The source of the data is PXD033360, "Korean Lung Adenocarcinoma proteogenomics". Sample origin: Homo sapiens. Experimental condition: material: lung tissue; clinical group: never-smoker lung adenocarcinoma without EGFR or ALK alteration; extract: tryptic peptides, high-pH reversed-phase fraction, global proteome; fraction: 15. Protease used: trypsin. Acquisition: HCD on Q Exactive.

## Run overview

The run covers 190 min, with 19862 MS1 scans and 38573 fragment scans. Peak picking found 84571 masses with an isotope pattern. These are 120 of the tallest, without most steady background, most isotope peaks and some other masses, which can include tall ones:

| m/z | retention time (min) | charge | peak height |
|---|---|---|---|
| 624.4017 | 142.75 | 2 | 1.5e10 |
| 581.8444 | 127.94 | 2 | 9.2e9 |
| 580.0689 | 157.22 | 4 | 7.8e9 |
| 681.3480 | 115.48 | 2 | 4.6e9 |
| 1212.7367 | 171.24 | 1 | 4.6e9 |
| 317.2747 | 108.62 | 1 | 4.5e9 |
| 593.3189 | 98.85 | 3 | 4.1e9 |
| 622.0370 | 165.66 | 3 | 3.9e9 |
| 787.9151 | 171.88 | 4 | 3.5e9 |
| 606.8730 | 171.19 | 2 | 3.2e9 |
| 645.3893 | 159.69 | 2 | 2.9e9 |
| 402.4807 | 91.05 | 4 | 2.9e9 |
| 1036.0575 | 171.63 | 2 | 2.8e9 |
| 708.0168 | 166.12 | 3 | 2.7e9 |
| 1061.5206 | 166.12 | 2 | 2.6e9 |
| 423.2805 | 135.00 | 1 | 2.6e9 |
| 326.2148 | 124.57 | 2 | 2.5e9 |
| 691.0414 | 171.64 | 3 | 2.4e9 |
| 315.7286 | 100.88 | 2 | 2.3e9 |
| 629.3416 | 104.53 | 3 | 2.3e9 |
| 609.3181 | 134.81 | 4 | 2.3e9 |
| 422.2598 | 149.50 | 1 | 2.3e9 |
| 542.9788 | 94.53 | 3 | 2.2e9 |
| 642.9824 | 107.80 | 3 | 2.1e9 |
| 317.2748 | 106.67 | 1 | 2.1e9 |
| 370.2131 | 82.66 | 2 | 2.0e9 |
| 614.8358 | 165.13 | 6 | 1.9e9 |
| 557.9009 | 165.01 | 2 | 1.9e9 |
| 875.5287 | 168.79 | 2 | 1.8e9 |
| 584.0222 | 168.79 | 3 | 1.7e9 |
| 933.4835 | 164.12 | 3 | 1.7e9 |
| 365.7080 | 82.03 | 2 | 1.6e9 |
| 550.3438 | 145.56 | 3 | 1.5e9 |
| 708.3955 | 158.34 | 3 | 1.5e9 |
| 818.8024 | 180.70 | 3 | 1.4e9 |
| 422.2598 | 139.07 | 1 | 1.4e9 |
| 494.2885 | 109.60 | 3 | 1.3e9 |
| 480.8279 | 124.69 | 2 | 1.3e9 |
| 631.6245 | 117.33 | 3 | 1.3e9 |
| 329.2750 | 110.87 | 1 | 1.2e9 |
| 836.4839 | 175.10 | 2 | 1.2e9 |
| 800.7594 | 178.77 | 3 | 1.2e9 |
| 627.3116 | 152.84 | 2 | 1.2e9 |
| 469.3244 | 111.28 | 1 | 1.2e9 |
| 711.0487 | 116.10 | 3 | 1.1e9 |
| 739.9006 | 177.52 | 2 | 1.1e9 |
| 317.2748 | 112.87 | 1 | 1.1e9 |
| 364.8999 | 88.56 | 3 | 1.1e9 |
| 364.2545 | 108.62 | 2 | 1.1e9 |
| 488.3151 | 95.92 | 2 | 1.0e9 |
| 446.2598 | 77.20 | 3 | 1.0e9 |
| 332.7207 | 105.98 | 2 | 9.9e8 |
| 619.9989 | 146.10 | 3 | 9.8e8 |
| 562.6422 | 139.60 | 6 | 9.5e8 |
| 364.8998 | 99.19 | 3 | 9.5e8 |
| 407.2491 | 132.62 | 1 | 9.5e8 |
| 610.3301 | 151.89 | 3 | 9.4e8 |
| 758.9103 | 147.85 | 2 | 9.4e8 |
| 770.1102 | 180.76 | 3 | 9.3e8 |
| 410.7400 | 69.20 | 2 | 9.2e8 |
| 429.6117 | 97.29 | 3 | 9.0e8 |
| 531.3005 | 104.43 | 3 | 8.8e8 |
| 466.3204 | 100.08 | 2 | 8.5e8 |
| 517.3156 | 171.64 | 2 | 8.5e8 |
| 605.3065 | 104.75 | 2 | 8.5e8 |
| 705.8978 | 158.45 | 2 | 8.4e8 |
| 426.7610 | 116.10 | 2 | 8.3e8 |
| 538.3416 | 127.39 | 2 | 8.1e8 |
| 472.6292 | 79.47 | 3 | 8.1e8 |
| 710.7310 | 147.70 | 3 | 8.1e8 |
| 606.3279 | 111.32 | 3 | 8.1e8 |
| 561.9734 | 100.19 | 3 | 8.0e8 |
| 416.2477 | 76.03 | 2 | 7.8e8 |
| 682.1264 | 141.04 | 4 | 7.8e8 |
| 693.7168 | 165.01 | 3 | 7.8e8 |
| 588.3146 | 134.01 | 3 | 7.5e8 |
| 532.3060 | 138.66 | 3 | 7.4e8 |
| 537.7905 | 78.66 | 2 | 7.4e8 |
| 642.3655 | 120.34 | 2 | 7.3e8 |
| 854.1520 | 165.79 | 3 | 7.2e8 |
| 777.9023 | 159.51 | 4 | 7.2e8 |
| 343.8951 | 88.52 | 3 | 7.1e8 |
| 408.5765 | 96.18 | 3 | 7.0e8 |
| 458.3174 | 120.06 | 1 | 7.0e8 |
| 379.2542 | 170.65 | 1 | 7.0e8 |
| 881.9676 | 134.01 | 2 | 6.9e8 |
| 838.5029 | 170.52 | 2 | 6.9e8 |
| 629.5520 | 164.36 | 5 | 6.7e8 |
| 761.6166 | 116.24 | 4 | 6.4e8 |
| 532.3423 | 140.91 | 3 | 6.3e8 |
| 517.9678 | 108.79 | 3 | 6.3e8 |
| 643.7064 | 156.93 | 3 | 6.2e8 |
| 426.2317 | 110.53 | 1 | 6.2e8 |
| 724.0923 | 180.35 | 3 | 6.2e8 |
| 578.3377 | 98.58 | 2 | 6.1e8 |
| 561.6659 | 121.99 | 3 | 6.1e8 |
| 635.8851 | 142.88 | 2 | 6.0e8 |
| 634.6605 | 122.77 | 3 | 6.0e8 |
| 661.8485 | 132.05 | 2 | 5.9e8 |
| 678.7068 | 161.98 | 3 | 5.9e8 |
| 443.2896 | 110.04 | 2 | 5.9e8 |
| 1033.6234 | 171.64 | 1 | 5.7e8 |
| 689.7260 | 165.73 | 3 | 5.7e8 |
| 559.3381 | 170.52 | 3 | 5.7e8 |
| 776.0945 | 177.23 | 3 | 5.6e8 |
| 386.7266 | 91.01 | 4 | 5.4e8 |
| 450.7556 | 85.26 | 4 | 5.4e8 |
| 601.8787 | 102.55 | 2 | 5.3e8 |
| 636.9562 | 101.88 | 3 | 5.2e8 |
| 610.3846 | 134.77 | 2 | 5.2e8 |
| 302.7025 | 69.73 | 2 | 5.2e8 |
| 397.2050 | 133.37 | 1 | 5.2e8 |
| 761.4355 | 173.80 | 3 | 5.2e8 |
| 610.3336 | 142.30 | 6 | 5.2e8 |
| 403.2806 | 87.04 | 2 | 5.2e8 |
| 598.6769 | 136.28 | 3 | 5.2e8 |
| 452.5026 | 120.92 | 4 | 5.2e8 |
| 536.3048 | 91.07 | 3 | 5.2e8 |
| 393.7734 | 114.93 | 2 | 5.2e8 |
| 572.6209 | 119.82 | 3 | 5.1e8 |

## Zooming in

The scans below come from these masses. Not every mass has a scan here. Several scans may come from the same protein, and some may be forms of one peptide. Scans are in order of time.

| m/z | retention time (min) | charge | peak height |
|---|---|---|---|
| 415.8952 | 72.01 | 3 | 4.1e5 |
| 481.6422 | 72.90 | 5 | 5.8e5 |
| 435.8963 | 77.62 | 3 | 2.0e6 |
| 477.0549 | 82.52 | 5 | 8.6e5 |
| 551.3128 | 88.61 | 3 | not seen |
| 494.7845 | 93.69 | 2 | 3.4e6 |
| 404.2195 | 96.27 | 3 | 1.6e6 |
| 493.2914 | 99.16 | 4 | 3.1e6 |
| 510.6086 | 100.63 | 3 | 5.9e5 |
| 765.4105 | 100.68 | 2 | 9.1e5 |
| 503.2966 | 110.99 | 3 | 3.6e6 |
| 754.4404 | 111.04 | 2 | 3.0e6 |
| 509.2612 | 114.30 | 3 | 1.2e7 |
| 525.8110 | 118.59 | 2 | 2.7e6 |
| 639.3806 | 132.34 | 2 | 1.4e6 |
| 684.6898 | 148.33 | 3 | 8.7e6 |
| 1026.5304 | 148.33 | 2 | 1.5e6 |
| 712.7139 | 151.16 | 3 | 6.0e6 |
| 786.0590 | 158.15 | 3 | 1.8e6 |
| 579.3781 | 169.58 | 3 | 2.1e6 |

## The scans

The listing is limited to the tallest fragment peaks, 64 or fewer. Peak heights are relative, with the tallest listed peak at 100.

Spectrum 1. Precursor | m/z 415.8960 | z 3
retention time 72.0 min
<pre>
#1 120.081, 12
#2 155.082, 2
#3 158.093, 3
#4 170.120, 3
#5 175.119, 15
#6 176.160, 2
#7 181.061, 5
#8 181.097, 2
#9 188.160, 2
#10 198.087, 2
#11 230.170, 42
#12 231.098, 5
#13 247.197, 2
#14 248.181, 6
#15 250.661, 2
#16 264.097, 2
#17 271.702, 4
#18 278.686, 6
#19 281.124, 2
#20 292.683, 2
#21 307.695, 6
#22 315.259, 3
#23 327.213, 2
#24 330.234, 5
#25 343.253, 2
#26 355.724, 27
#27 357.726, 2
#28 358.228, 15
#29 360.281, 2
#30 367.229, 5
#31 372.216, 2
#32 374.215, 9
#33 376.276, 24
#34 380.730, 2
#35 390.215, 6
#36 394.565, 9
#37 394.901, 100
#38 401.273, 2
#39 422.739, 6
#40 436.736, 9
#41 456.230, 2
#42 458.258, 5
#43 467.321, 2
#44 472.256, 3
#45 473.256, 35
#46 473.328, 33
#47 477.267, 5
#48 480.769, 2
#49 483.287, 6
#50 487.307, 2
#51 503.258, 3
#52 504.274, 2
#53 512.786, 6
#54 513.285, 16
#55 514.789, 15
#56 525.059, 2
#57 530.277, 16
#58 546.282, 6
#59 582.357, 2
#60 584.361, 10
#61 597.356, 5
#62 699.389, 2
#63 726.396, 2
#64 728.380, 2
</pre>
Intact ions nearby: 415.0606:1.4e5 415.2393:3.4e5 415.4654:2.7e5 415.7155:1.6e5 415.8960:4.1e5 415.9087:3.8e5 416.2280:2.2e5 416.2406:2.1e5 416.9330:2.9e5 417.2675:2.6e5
Proposed peptide: [TMT6plex]-IRDEEAQR 0.90
Protein: Leucine-rich repeat-containing protein 45 (LRRC45, Q96CN5)
Fragment ions: 230.170 = intact tag; 175.119 = y1; 374.215 = y3; 436.736 = b5^2; 307.695 = b3^2; 597.356 = b3-NH3; 158.093 = y1-NH3; 503.258 = y4; 472.256 = b6^2; 315.259 = a1; 372.216 = b4^2; 343.253 = b1; 726.396 = b4-NH3

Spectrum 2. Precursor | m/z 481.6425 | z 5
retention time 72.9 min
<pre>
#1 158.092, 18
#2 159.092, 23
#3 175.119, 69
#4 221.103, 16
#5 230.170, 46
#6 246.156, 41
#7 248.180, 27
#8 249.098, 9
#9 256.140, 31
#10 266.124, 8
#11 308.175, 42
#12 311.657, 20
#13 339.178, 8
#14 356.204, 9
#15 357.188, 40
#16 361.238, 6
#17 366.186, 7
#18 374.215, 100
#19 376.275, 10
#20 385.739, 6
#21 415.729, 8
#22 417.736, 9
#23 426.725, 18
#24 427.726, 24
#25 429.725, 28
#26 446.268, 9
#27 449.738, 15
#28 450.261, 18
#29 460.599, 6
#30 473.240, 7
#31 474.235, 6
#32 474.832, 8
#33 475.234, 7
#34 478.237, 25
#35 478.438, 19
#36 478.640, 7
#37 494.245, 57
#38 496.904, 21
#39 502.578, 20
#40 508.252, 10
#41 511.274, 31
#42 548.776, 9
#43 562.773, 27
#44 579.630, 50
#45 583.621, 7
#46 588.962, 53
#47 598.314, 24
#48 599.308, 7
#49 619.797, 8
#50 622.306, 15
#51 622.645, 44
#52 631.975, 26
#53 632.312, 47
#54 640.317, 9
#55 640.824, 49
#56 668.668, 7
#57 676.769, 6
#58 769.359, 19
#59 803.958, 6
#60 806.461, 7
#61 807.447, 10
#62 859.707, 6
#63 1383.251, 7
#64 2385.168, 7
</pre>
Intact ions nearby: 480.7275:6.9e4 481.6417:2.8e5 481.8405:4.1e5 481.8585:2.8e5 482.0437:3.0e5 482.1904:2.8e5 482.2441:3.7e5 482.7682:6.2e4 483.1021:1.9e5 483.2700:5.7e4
Proposed peptide: [TMT6plex]-GGRDWGEHNQRLEEHQAR 0.99
Protein: Scaffold attachment factor B2 (SAFB2, Q14151)
Fragment ions: 374.215 = y3; 175.119 = y1; 494.245 = b7^2; 588.962 = b13^3; 640.824 = y10^2; 632.312 = y10-NH3^2; 230.170 = intact tag; 308.175 = b4^2; 246.156 = y2; 357.188 = y3-NH3; 256.140 = y4^2; 511.274 = y4; 429.725 = b6^2; 562.773 = b8^2; 631.975 = b14^3; 478.237 = precursor-NH3^5; 598.314 = b4-NH3; 159.092 = imm W; 311.657 = y5-H2O^2; 769.359 = y6; 478.438 = precursor-NH3^5 iso1; 158.092 = y1-NH3; 622.306 = y5-H2O; 508.252 = b11^3; 356.204 = y3-H2O; 640.317 = y5; 619.797 = b9^2; 266.124 = HQ internal; 478.640 = precursor-NH3^5 iso2; 473.240 = y11^3

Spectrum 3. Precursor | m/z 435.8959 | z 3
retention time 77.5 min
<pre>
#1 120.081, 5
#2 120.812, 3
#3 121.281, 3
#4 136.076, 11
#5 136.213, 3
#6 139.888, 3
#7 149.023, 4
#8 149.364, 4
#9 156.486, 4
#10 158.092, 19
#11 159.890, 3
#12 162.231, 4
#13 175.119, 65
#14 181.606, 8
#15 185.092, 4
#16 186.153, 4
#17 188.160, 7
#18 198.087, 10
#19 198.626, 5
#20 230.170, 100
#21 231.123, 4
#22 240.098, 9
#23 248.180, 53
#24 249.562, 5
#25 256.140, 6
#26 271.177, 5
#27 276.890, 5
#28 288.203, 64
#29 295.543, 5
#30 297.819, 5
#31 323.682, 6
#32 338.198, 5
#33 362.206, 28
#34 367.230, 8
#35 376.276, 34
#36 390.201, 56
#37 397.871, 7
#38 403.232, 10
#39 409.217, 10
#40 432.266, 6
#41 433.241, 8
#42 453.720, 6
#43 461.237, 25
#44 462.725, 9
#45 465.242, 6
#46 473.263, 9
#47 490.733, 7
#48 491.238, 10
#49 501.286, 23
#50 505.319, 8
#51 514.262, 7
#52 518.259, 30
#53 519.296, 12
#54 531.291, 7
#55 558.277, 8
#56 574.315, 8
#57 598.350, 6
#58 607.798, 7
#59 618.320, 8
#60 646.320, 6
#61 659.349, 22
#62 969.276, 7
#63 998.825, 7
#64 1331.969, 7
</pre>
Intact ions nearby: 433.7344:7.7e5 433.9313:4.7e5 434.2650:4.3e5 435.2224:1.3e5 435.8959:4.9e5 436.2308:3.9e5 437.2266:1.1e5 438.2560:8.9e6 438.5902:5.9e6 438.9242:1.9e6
Proposed peptide: [TMT6plex]-C[Carbamidomethyl]AGQQQDIR at M+1 0.90
Protein: Properdin (CFP, P27918)
Fragment ions: 230.170 = intact tag; 175.119 = y1; 288.203 = y2; 390.201 = b1; 518.259 = b3; 362.206 = a1; 461.237 = b2; 659.349 = y5; 158.092 = y1-NH3; 403.232 = y3; 433.241 = a2; 618.320 = a4; 514.262 = y4-NH3; 531.291 = y4; 646.320 = b4; 271.177 = y2-NH3

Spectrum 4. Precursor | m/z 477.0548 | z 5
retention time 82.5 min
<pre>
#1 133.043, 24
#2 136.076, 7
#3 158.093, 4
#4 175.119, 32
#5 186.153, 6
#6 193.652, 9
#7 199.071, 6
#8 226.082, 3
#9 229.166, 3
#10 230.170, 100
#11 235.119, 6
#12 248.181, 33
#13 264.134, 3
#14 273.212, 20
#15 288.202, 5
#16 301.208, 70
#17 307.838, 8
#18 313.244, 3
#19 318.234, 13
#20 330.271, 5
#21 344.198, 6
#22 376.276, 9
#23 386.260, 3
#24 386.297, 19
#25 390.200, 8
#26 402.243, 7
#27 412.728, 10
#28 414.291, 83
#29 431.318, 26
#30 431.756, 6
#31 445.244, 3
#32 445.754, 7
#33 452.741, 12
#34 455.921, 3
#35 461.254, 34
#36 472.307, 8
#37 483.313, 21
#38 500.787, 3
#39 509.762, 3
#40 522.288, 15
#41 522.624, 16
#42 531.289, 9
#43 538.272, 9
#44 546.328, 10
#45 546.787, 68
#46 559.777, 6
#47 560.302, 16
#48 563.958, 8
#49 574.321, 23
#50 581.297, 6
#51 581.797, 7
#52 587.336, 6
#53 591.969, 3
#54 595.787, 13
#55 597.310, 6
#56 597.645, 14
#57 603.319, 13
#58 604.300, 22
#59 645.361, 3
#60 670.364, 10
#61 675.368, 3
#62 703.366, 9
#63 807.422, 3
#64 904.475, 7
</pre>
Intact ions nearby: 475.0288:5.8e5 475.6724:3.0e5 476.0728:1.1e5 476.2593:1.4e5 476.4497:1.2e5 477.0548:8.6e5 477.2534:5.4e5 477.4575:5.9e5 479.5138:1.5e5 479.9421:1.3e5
Proposed peptide: [TMT6plex]-AIC[Carbamidomethyl]ENK[TMT6plex]N[Deamidated]GNPHRENLR 0.98
Protein: Angiogenin (ANG, P03950)
Fragment ions: 230.170 = intact tag; 414.291 = b2; 301.208 = b1; 546.787 = y9^2; 461.254 = y7^2; 175.119 = y1; 133.043 = imm C(cam); 574.321 = b3; 604.300 = y10^2; 273.212 = a1; 386.297 = a2; 522.624 = y11^3 iso1; 560.302 = y12^3; 522.288 = y11^3; 595.787 = y10-NH3^2; 603.319 = y13^3; 452.741 = y7-NH3^2; 670.364 = y5-NH3; 546.328 = a3; 412.728 = y6^2; 703.366 = b4; 538.272 = y9-NH3^2; 531.289 = y4; 472.307 = NK[TMT6plex] internal; 307.838 = y7^3; 904.475 = y13^2; 402.243 = y3; 235.119 = PH internal; 587.336 = NK[TMT6plex]N[Deamidated] internal; 344.198 = y5^2; 288.202 = y2; 158.093 = y1-NH3; 509.762 = y8-NH3^2; 807.422 = y6-NH3; 675.368 = a4

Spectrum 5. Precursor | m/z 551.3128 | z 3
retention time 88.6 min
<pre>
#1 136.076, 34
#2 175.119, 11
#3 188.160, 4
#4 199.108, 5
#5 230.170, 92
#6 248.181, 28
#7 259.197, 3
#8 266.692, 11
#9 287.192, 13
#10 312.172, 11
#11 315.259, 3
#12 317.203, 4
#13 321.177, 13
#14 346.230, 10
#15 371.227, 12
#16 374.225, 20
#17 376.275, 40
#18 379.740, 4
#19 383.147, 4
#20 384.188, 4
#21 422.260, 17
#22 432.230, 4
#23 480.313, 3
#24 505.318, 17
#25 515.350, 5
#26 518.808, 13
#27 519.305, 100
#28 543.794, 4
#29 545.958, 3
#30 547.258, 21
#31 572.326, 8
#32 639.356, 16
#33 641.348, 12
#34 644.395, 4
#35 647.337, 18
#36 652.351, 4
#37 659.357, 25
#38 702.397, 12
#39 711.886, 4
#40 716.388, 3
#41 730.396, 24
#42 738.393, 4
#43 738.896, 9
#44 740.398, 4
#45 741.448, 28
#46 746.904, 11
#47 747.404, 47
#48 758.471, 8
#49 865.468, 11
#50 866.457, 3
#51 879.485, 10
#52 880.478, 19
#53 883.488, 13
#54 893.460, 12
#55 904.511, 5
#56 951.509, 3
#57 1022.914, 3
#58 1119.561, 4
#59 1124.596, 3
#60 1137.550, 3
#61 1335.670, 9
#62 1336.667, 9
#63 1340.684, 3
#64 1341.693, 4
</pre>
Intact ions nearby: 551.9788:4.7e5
Proposed peptide: [TMT6plex]-GSPTSAYPERK[TMT6plex] at M+1 0.99
Protein: Protein FAM83H (FAM83H, Q6ZRV2)
Fragment ions: 230.170 = intact tag; 376.275 = y1; 136.076 = imm Y; 741.448 = y4-NH3; 659.357 = b5; 730.396 = b6; 374.225 = b2; 639.356 = y9^2; 287.192 = b1; 371.227 = y4-NH3^2; 641.348 = b5-H2O; 702.397 = a6; 893.460 = b7; 865.468 = a7; 266.692 = y2^2; 346.230 = a2; 572.326 = b4; 758.471 = y4; 904.511 = y5-NH3; 515.350 = y2-NH3; 644.395 = y3-NH3; 379.740 = y4^2; 1119.561 = b9; 259.197 = a1

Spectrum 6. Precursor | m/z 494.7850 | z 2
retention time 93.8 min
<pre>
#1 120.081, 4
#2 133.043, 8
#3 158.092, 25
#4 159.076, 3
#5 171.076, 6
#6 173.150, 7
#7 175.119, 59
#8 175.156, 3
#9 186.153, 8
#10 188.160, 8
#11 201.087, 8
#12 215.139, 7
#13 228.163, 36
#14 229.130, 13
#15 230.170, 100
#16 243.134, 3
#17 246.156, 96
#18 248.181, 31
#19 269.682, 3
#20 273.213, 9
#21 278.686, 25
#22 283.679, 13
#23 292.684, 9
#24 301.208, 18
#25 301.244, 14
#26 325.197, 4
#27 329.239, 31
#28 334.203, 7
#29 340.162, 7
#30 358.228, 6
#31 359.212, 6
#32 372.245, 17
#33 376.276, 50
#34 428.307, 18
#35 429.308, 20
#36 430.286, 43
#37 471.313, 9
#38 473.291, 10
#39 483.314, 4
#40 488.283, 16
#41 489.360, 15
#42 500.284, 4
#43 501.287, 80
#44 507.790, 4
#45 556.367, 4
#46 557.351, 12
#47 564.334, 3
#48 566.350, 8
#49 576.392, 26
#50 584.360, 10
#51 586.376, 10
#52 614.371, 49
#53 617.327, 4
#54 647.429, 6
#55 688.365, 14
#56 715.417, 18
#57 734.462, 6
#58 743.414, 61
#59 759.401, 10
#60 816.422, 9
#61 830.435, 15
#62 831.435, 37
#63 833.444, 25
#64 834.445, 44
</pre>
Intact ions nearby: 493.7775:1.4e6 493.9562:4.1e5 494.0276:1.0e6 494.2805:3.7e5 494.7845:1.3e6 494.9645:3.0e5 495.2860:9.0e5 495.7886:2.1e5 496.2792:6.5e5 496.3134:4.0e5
Proposed peptide: [TMT6plex]-AAELEAR 0.80; another sequence or form 0.20
Protein: Vimentin-type intermediate filament-associated coiled-coil protein (VMAC, Q2NL98), if the peptide is right
Fragment ions: 230.170 = intact tag; 246.156 = y2; 501.287 = b3; 743.414 = b5; 175.119 = y1; 614.371 = b4; 158.092 = y1-NH3; 715.417 = a5; 301.208 = b1; 372.245 = b2; 488.283 = y4; 688.365 = y6; 229.130 = y2-NH3; 586.376 = a4; 473.291 = a3; 273.213 = a1; 617.327 = y5

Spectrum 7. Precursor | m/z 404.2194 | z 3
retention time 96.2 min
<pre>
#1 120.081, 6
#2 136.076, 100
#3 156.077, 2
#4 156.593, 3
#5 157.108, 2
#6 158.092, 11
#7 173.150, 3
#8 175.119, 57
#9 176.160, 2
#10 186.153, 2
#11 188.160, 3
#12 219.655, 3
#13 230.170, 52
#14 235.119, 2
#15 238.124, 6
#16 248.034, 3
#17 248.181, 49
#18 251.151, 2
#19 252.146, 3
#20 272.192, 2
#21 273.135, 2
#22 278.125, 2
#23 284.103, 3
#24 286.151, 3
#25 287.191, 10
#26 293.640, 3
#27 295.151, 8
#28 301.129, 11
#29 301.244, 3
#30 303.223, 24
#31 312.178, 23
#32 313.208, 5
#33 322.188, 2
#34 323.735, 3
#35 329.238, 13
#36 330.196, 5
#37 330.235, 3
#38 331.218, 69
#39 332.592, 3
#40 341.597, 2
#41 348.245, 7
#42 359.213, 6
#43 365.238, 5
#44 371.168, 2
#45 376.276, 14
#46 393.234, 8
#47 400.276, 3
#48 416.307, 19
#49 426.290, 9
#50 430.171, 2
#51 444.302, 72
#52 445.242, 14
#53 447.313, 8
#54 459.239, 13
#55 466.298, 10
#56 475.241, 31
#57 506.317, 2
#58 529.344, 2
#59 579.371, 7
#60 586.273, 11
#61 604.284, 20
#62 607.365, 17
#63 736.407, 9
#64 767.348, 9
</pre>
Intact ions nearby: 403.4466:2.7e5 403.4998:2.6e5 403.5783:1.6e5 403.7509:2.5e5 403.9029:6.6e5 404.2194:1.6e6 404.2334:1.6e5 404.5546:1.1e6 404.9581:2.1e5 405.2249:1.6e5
Proposed peptide: [TMT6plex]-TIYEYHR 0.99
Protein: Plexin domain-containing protein 2 (PLXDC2, Q6UX71)
Fragment ions: 136.076 = imm Y; 444.302 = b2; 331.218 = b1; 175.119 = y1; 230.170 = intact tag; 475.241 = y3; 303.223 = a1; 312.178 = y2; 604.284 = y4; 416.307 = a2; 607.365 = b3; 586.273 = y4-H2O; 158.092 = y1-NH3; 301.129 = YH internal; 736.407 = b4; 426.290 = b2-H2O; 767.348 = y5; 295.151 = y2-NH3; 579.371 = a3; 238.124 = y3^2; 293.640 = y4-H2O^2; 156.593 = y2^2; 273.135 = YH-CO internal; 157.108 = y1-H2O; 430.171 = EYH internal

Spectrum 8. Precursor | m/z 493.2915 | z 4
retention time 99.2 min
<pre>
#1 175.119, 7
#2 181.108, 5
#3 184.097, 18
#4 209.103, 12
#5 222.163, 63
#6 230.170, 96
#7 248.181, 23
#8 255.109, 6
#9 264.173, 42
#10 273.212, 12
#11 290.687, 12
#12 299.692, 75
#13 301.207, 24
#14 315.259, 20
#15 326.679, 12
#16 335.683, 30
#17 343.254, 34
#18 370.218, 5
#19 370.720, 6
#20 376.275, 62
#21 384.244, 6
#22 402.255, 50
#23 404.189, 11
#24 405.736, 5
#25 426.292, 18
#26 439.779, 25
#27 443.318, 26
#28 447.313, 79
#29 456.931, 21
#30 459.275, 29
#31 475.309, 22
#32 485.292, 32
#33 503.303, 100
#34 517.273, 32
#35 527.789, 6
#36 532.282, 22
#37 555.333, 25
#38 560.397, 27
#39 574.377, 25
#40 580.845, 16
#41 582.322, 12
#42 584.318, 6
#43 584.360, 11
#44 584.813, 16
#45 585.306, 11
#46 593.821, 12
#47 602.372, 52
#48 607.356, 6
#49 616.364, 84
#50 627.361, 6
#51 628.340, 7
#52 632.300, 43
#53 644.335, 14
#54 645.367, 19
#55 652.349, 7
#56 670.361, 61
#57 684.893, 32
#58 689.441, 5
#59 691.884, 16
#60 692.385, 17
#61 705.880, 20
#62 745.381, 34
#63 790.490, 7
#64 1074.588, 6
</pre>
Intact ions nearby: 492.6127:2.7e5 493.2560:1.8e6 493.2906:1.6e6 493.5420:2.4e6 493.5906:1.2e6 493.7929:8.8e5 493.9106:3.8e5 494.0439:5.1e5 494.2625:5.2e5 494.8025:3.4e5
Proposed peptide: [TMT6plex]-ATTVHAVRDTELAK[TMT6plex] 0.99
Protein: Patatin-like phospholipase domain-containing protein 6 (PNPLA6, Q8IY17)
Fragment ions: 503.303 = b3; 230.170 = intact tag; 616.364 = y9^2; 447.313 = y2; 376.275 = y1; 602.372 = b4; 402.255 = b2; 485.292 = b3-H2O; 684.893 = y10^2; 560.397 = y3; 574.377 = a4; 301.207 = b1; 475.309 = a3; 456.931 = y10^3; 705.880 = b11^2; 580.845 = y8^2; 582.322 = b9-NH3^2; 209.103 = HA internal; 273.212 = a1; 584.360 = b4-H2O; 790.490 = y5; 384.244 = b2-H2O; 607.356 = y9-H2O^2; 370.218 = b5^2; 405.736 = b6^2; 689.441 = y4; 181.108 = HA-CO internal

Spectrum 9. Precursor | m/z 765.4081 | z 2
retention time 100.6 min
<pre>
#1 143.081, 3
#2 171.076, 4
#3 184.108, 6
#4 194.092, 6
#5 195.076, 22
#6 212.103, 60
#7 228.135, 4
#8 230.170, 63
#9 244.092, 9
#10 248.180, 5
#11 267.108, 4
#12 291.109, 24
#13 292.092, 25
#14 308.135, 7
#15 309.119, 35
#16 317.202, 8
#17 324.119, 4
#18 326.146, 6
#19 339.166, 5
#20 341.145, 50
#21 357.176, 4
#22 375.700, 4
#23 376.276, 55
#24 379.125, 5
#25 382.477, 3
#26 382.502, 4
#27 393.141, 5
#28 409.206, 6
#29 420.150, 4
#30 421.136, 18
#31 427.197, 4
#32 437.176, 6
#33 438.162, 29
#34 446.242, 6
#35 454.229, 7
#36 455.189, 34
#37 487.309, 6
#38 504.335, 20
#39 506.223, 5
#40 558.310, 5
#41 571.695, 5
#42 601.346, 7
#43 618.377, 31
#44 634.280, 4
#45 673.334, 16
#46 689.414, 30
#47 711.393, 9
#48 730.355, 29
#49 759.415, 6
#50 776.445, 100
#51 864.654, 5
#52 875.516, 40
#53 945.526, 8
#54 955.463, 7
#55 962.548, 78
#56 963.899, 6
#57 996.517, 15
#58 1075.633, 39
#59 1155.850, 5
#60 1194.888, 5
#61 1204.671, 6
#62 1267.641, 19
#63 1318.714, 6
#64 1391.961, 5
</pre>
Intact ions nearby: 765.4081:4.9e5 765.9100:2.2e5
Proposed peptide: NPNELSVSANQK[TMT6plex] 0.99
Protein: Dynamin-binding protein (DNMBP, Q6XZF7)
Fragment ions: 776.445 = y5; 962.548 = y7; 230.170 = intact tag; 212.103 = b2; 376.276 = y1; 341.145 = PNE internal; 875.516 = y6; 1075.633 = y8; 309.119 = b3-NH3; 455.189 = b4; 618.377 = y3; 689.414 = y4; 438.162 = b4-NH3; 195.076 = b2-NH3; 504.335 = y2; 244.092 = NE internal; 945.526 = y7-NH3; 601.346 = y3-NH3; 308.135 = b3-H2O; 454.229 = PNEL internal; 759.415 = y5-NH3; 194.092 = b2-H2O; 1318.714 = y10; 487.309 = y2-NH3; 184.108 = a2; 326.146 = b3; 1204.671 = y9; 437.176 = b4-H2O; 339.166 = NEL-H2O internal; 427.197 = a4; 357.176 = NEL internal

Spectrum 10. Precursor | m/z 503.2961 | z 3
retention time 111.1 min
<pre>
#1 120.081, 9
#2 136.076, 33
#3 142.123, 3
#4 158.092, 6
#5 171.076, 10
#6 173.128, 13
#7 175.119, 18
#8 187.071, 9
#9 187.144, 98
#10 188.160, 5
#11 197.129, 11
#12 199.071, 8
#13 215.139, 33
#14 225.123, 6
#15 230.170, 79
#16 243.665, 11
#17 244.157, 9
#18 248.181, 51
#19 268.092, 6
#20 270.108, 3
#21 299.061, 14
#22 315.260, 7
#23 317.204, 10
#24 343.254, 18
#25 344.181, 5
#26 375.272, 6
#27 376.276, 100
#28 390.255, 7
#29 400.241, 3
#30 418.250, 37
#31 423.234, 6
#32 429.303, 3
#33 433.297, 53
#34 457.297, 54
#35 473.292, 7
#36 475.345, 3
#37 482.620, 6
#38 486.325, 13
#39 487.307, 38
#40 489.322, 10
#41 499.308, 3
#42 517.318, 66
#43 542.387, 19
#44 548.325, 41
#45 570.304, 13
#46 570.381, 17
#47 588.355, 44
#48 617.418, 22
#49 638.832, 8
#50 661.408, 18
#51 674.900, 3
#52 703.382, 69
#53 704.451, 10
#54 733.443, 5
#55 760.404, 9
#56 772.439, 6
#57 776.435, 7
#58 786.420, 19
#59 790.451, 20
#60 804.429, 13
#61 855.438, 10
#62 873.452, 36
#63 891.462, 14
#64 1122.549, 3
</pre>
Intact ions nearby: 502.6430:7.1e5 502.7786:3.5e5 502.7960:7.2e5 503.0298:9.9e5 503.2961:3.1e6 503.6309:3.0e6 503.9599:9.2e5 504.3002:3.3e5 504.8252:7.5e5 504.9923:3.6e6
Proposed peptide: [TMT6plex]-STVADTSIQK[TMT6plex] 0.99
Protein: Synaptotagmin-like protein 2 (SYTL2, Q9HCH5)
Fragment ions: 376.276 = y1; 230.170 = intact tag; 703.382 = b5; 517.318 = b3; 588.355 = b4; 487.307 = y2-NH3; 418.250 = b2; 873.452 = b7-H2O; 617.418 = y3; 786.420 = b6-H2O; 891.462 = b7; 804.429 = b6; 486.325 = y2-H2O; 704.451 = y4; 489.322 = a3; 317.204 = b1; 244.157 = y2-NH3^2; 390.255 = a2; 776.435 = a6; 400.241 = b2-H2O; 499.308 = b3-H2O

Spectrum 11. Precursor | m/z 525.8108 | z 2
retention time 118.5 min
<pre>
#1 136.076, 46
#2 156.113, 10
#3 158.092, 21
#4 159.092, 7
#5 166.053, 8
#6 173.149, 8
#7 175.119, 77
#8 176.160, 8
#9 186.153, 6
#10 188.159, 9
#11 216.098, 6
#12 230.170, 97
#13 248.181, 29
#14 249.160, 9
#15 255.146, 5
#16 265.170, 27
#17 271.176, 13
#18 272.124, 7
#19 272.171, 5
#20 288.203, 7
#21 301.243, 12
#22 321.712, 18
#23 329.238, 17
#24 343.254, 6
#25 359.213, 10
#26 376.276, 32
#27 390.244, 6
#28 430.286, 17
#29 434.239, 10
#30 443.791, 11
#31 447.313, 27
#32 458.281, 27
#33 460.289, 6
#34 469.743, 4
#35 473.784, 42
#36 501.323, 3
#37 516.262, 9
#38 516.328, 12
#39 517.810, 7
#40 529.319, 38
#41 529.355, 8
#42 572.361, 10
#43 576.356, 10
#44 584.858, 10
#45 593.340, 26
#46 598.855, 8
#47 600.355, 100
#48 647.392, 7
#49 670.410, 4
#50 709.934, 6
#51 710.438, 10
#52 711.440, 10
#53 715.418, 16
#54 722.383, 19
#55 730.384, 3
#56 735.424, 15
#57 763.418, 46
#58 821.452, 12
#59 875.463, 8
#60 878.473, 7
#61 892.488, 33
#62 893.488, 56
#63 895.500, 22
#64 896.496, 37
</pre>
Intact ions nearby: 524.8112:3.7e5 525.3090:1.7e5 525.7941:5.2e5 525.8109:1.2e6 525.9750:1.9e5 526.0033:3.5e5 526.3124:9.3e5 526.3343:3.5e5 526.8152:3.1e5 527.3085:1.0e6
Proposed peptide: [TMT6plex]-VEAAYLR 0.99
Protein: Glutathione hydrolase 7 (GGT7, Q9UJ14)
Fragment ions: 600.355 = b4; 230.170 = intact tag; 175.119 = y1; 763.418 = b5; 136.076 = imm Y; 529.319 = b3; 458.281 = b2; 593.340 = y5; 158.092 = y1-NH3; 722.383 = y6; 430.286 = a2; 329.238 = b1; 735.424 = a5; 271.176 = y2-NH3; 301.243 = a1; 572.361 = a4; 434.239 = y3-NH3; 272.124 = EAA internal; 288.203 = y2; 501.323 = a3
Likely interfering peptide: [TMT6plex]-LSVADSQAEAK[TMT6plex]/3 at m/z 526.30, with 376.276 = y1; 447.313 = y2; 529.355 = b3; 576.356 = y3; 647.392 = y4; 715.418 = b5

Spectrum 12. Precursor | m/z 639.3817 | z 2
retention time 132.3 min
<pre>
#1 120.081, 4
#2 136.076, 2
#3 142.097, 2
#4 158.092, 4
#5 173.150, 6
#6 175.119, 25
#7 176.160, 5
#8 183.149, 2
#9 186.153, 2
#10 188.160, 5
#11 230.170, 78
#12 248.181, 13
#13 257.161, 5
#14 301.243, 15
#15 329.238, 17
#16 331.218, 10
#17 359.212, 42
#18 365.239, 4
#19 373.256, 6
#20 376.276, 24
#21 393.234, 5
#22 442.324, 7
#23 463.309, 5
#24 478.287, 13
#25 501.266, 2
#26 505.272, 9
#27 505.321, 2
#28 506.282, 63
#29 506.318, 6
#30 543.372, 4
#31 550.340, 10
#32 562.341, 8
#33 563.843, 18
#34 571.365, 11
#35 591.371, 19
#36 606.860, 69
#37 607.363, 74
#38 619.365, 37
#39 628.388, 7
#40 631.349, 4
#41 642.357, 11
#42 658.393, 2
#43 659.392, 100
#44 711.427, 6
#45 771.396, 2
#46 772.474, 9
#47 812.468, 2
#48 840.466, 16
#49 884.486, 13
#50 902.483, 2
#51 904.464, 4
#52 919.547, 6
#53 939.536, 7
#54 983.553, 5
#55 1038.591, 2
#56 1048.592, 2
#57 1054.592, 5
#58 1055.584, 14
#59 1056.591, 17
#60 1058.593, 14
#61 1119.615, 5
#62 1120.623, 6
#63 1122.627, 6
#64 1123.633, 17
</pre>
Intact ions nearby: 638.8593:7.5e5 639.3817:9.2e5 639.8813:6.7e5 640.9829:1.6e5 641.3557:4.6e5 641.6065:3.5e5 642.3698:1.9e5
Proposed peptide: [TMT6plex]-EFIPGEK[TMT6plex] 0.99
Protein: Polyadenylate-binding protein-interacting protein 2B (PAIP2B, Q9ULR5)
Fragment ions: 659.392 = y4; 230.170 = intact tag; 506.282 = b2; 359.212 = b1; 619.365 = b3; 376.276 = y1; 591.371 = a3; 478.287 = a2; 331.218 = a1; 772.474 = y5; 562.341 = y3; 919.547 = y6; 120.081 = imm F; 902.483 = b6; 505.321 = y2

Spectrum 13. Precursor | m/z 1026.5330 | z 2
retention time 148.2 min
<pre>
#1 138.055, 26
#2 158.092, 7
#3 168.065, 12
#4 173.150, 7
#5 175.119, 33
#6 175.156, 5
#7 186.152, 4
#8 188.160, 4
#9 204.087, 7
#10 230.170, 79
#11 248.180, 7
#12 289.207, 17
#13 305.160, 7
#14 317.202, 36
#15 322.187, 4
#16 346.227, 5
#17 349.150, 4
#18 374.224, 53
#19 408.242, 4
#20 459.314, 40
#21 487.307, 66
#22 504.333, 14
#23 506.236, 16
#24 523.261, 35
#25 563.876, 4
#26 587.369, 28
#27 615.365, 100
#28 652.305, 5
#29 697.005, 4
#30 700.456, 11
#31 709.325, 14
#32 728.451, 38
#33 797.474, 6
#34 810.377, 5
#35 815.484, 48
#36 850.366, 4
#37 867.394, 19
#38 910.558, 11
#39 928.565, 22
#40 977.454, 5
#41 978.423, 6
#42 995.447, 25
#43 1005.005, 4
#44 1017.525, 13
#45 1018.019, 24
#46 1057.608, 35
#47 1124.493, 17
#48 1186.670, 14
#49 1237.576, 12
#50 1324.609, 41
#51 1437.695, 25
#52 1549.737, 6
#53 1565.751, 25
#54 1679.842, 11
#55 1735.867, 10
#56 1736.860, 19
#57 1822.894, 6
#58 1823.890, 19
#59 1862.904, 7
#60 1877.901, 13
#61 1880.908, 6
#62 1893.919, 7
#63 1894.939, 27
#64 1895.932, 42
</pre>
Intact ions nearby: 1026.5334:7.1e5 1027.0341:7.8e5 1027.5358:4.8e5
Proposed peptide: [TMT6plex]-SGLQLSLEQGTGENSFR 0.99
Protein: Nuclear autoantigen Sp-100 (SP100, P23497)
Fragment ions: 615.365 = b4; 230.170 = intact tag; 487.307 = b3; 374.224 = b2; 815.484 = b6; 1324.609 = y12; 459.314 = a3; 728.451 = b5; 317.202 = b1; 1057.608 = b8; 523.261 = y4; 175.119 = y1; 587.369 = a4; 1437.695 = y13; 1565.751 = y14; 995.447 = y9; 1018.019 = precursor-NH3^2; 928.565 = b7; 867.394 = y8; 1736.860 = y16 iso1; 289.207 = a1; 1124.493 = y10; 506.236 = y4-NH3; 709.325 = y6; 1017.525 = precursor-H2O^2; 1237.576 = y11; 910.558 = b7-H2O; 700.456 = a5; 1735.867 = y16; 305.160 = y2-NH3; 158.092 = y1-NH3; 797.474 = b6-H2O; 978.423 = y9-NH3; 346.227 = a2; 652.305 = y5; 810.377 = y7; 322.187 = y2; 850.366 = y8-NH3; 349.150 = NSF internal

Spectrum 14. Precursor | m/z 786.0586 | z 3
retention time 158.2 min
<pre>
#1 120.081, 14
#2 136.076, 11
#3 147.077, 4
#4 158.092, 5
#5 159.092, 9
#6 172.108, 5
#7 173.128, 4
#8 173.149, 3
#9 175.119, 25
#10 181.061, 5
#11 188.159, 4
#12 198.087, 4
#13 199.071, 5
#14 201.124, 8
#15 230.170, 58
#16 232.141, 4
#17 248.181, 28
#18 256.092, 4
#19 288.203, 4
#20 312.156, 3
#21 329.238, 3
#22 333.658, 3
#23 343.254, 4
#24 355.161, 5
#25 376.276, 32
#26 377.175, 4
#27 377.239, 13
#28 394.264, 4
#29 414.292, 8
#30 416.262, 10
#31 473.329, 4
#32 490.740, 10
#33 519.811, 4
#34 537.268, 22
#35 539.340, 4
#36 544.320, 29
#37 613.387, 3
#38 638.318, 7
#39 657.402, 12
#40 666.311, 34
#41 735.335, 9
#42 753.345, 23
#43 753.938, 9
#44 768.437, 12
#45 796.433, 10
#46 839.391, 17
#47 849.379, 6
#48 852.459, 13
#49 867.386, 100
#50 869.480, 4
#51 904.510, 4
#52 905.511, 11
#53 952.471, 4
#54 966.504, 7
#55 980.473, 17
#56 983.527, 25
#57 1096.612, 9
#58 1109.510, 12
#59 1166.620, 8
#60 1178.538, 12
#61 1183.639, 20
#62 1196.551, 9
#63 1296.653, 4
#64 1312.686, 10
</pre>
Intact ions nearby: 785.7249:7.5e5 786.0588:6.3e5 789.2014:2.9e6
Proposed peptide: [TMT6plex]-FC[Carbamidomethyl]ESNIESLNM[Oxidation]ELQQLR 0.90
Protein: Dynamin-binding protein (DNMBP, Q6XZF7)
Fragment ions: 867.386 = b5; 230.170 = intact tag; 666.311 = b3; 544.320 = y4; 983.527 = y8-CH4SO; 175.119 = y1; 753.345 = b4; 537.268 = b2; 1183.639 = y10-CH4SO; 980.473 = b6; 839.391 = a5; 120.081 = imm F; 377.239 = b1; 657.402 = y5; 768.437 = y6-H2O; 1109.510 = b7; 1178.538 = b8-H2O; 1312.686 = y11-CH4SO; 416.262 = y3; 1096.612 = y9-CH4SO; 1196.551 = b8; 735.335 = b4-H2O; 201.124 = SL internal; 638.318 = a3; 849.379 = b5-H2O; 158.092 = y1-NH3; 173.128 = SL-CO internal; 288.203 = y2; 869.480 = y7-CH4SO; 952.471 = a6

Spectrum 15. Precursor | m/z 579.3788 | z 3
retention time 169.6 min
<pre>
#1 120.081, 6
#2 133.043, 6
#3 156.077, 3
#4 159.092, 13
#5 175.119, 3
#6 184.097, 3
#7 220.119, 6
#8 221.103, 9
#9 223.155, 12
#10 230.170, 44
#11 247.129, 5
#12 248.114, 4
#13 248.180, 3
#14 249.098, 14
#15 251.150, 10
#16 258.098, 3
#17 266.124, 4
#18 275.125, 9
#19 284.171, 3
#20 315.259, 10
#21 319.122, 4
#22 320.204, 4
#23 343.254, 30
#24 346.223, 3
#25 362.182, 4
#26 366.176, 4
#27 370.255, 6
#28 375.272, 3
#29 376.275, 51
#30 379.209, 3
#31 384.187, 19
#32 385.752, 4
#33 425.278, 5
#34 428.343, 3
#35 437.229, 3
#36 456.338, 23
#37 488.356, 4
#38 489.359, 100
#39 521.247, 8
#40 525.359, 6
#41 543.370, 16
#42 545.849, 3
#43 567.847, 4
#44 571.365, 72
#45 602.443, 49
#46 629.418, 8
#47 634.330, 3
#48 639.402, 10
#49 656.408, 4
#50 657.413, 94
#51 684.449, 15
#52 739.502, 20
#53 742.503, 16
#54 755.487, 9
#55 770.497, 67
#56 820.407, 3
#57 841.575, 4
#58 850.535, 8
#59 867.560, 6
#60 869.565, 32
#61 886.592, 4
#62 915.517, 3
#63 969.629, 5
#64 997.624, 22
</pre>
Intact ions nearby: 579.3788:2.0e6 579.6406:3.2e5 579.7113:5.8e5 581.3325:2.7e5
Proposed peptide: [TMT6plex]-ILSNLVQHILK[TMT6plex] 0.99
Protein: Receptor-transporting protein 4 (RTP4, Q96DX8)
Fragment ions: 489.359 = y2; 657.413 = b4; 770.497 = b5; 376.275 = y1; 602.443 = y3; 230.170 = intact tag; 869.565 = b6; 343.254 = b1; 456.338 = b2; 997.624 = b7; 739.502 = y4; 543.370 = b3; 742.503 = a5; 223.155 = HI-CO internal; 251.150 = HI internal; 315.259 = a1; 639.402 = b4-H2O; 629.418 = a4; 850.535 = y5-NH3; 525.359 = b3-H2O; 370.255 = y4^2; 867.560 = y5; 969.629 = a7; 266.124 = QH internal; 841.575 = a6; 567.847 = b8^2; 379.209 = QHI internal; 428.343 = a2

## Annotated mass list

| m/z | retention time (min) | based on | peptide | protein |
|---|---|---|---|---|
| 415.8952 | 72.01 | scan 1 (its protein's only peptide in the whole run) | [TMT6plex]-IRDEEAQR | LRRC45 (rests on one peptide) |
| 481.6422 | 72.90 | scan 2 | [TMT6plex]-GGRDWGEHNQRLEEHQAR | SAFB2 |
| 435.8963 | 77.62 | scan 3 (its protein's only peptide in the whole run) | [TMT6plex]-C[Carbamidomethyl]AGQQQDIR at M+1 | CFP (rests on one peptide) |
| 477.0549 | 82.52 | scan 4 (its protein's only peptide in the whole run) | [TMT6plex]-AIC[Carbamidomethyl]ENK[TMT6plex]N[Deamidated]GNPHRENLR | ANG (rests on one peptide) |
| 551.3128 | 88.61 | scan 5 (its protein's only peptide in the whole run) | [TMT6plex]-GSPTSAYPERK[TMT6plex] at M+1 | FAM83H (rests on one peptide) |
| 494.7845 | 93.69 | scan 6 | [TMT6plex]-AAELEAR (uncertain) | VMAC, if the peptide is right |
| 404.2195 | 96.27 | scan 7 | [TMT6plex]-TIYEYHR | PLXDC2 |
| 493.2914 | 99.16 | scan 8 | [TMT6plex]-ATTVHAVRDTELAK[TMT6plex] | PNPLA6 |
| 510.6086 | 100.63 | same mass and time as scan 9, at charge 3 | NPNELSVSANQK[TMT6plex] | DNMBP |
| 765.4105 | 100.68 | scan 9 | NPNELSVSANQK[TMT6plex] | DNMBP |
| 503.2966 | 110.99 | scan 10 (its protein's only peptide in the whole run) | [TMT6plex]-STVADTSIQK[TMT6plex] | SYTL2 (rests on one peptide) |
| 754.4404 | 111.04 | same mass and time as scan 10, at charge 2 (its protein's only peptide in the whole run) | [TMT6plex]-STVADTSIQK[TMT6plex] | SYTL2 (rests on one peptide) |
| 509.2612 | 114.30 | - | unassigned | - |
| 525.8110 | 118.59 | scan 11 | [TMT6plex]-VEAAYLR | GGT7 |
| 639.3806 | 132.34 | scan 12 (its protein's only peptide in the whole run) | [TMT6plex]-EFIPGEK[TMT6plex] | PAIP2B (rests on one peptide) |
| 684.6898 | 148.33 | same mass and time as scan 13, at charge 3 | [TMT6plex]-SGLQLSLEQGTGENSFR | SP100 |
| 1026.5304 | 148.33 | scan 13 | [TMT6plex]-SGLQLSLEQGTGENSFR | SP100 |
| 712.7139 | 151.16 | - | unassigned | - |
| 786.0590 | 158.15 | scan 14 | [TMT6plex]-FC[Carbamidomethyl]ESNIESLNM[Oxidation]ELQQLR | DNMBP |
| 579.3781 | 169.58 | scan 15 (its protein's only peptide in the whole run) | [TMT6plex]-ILSNLVQHILK[TMT6plex] | RTP4 (rests on one peptide) |

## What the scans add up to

- Scans 9 and 14: 2 peptides of Dynamin-binding protein (DNMBP, Q6XZF7). These scans cover residues 737-753 and 1528-1539 of its 1577 residues.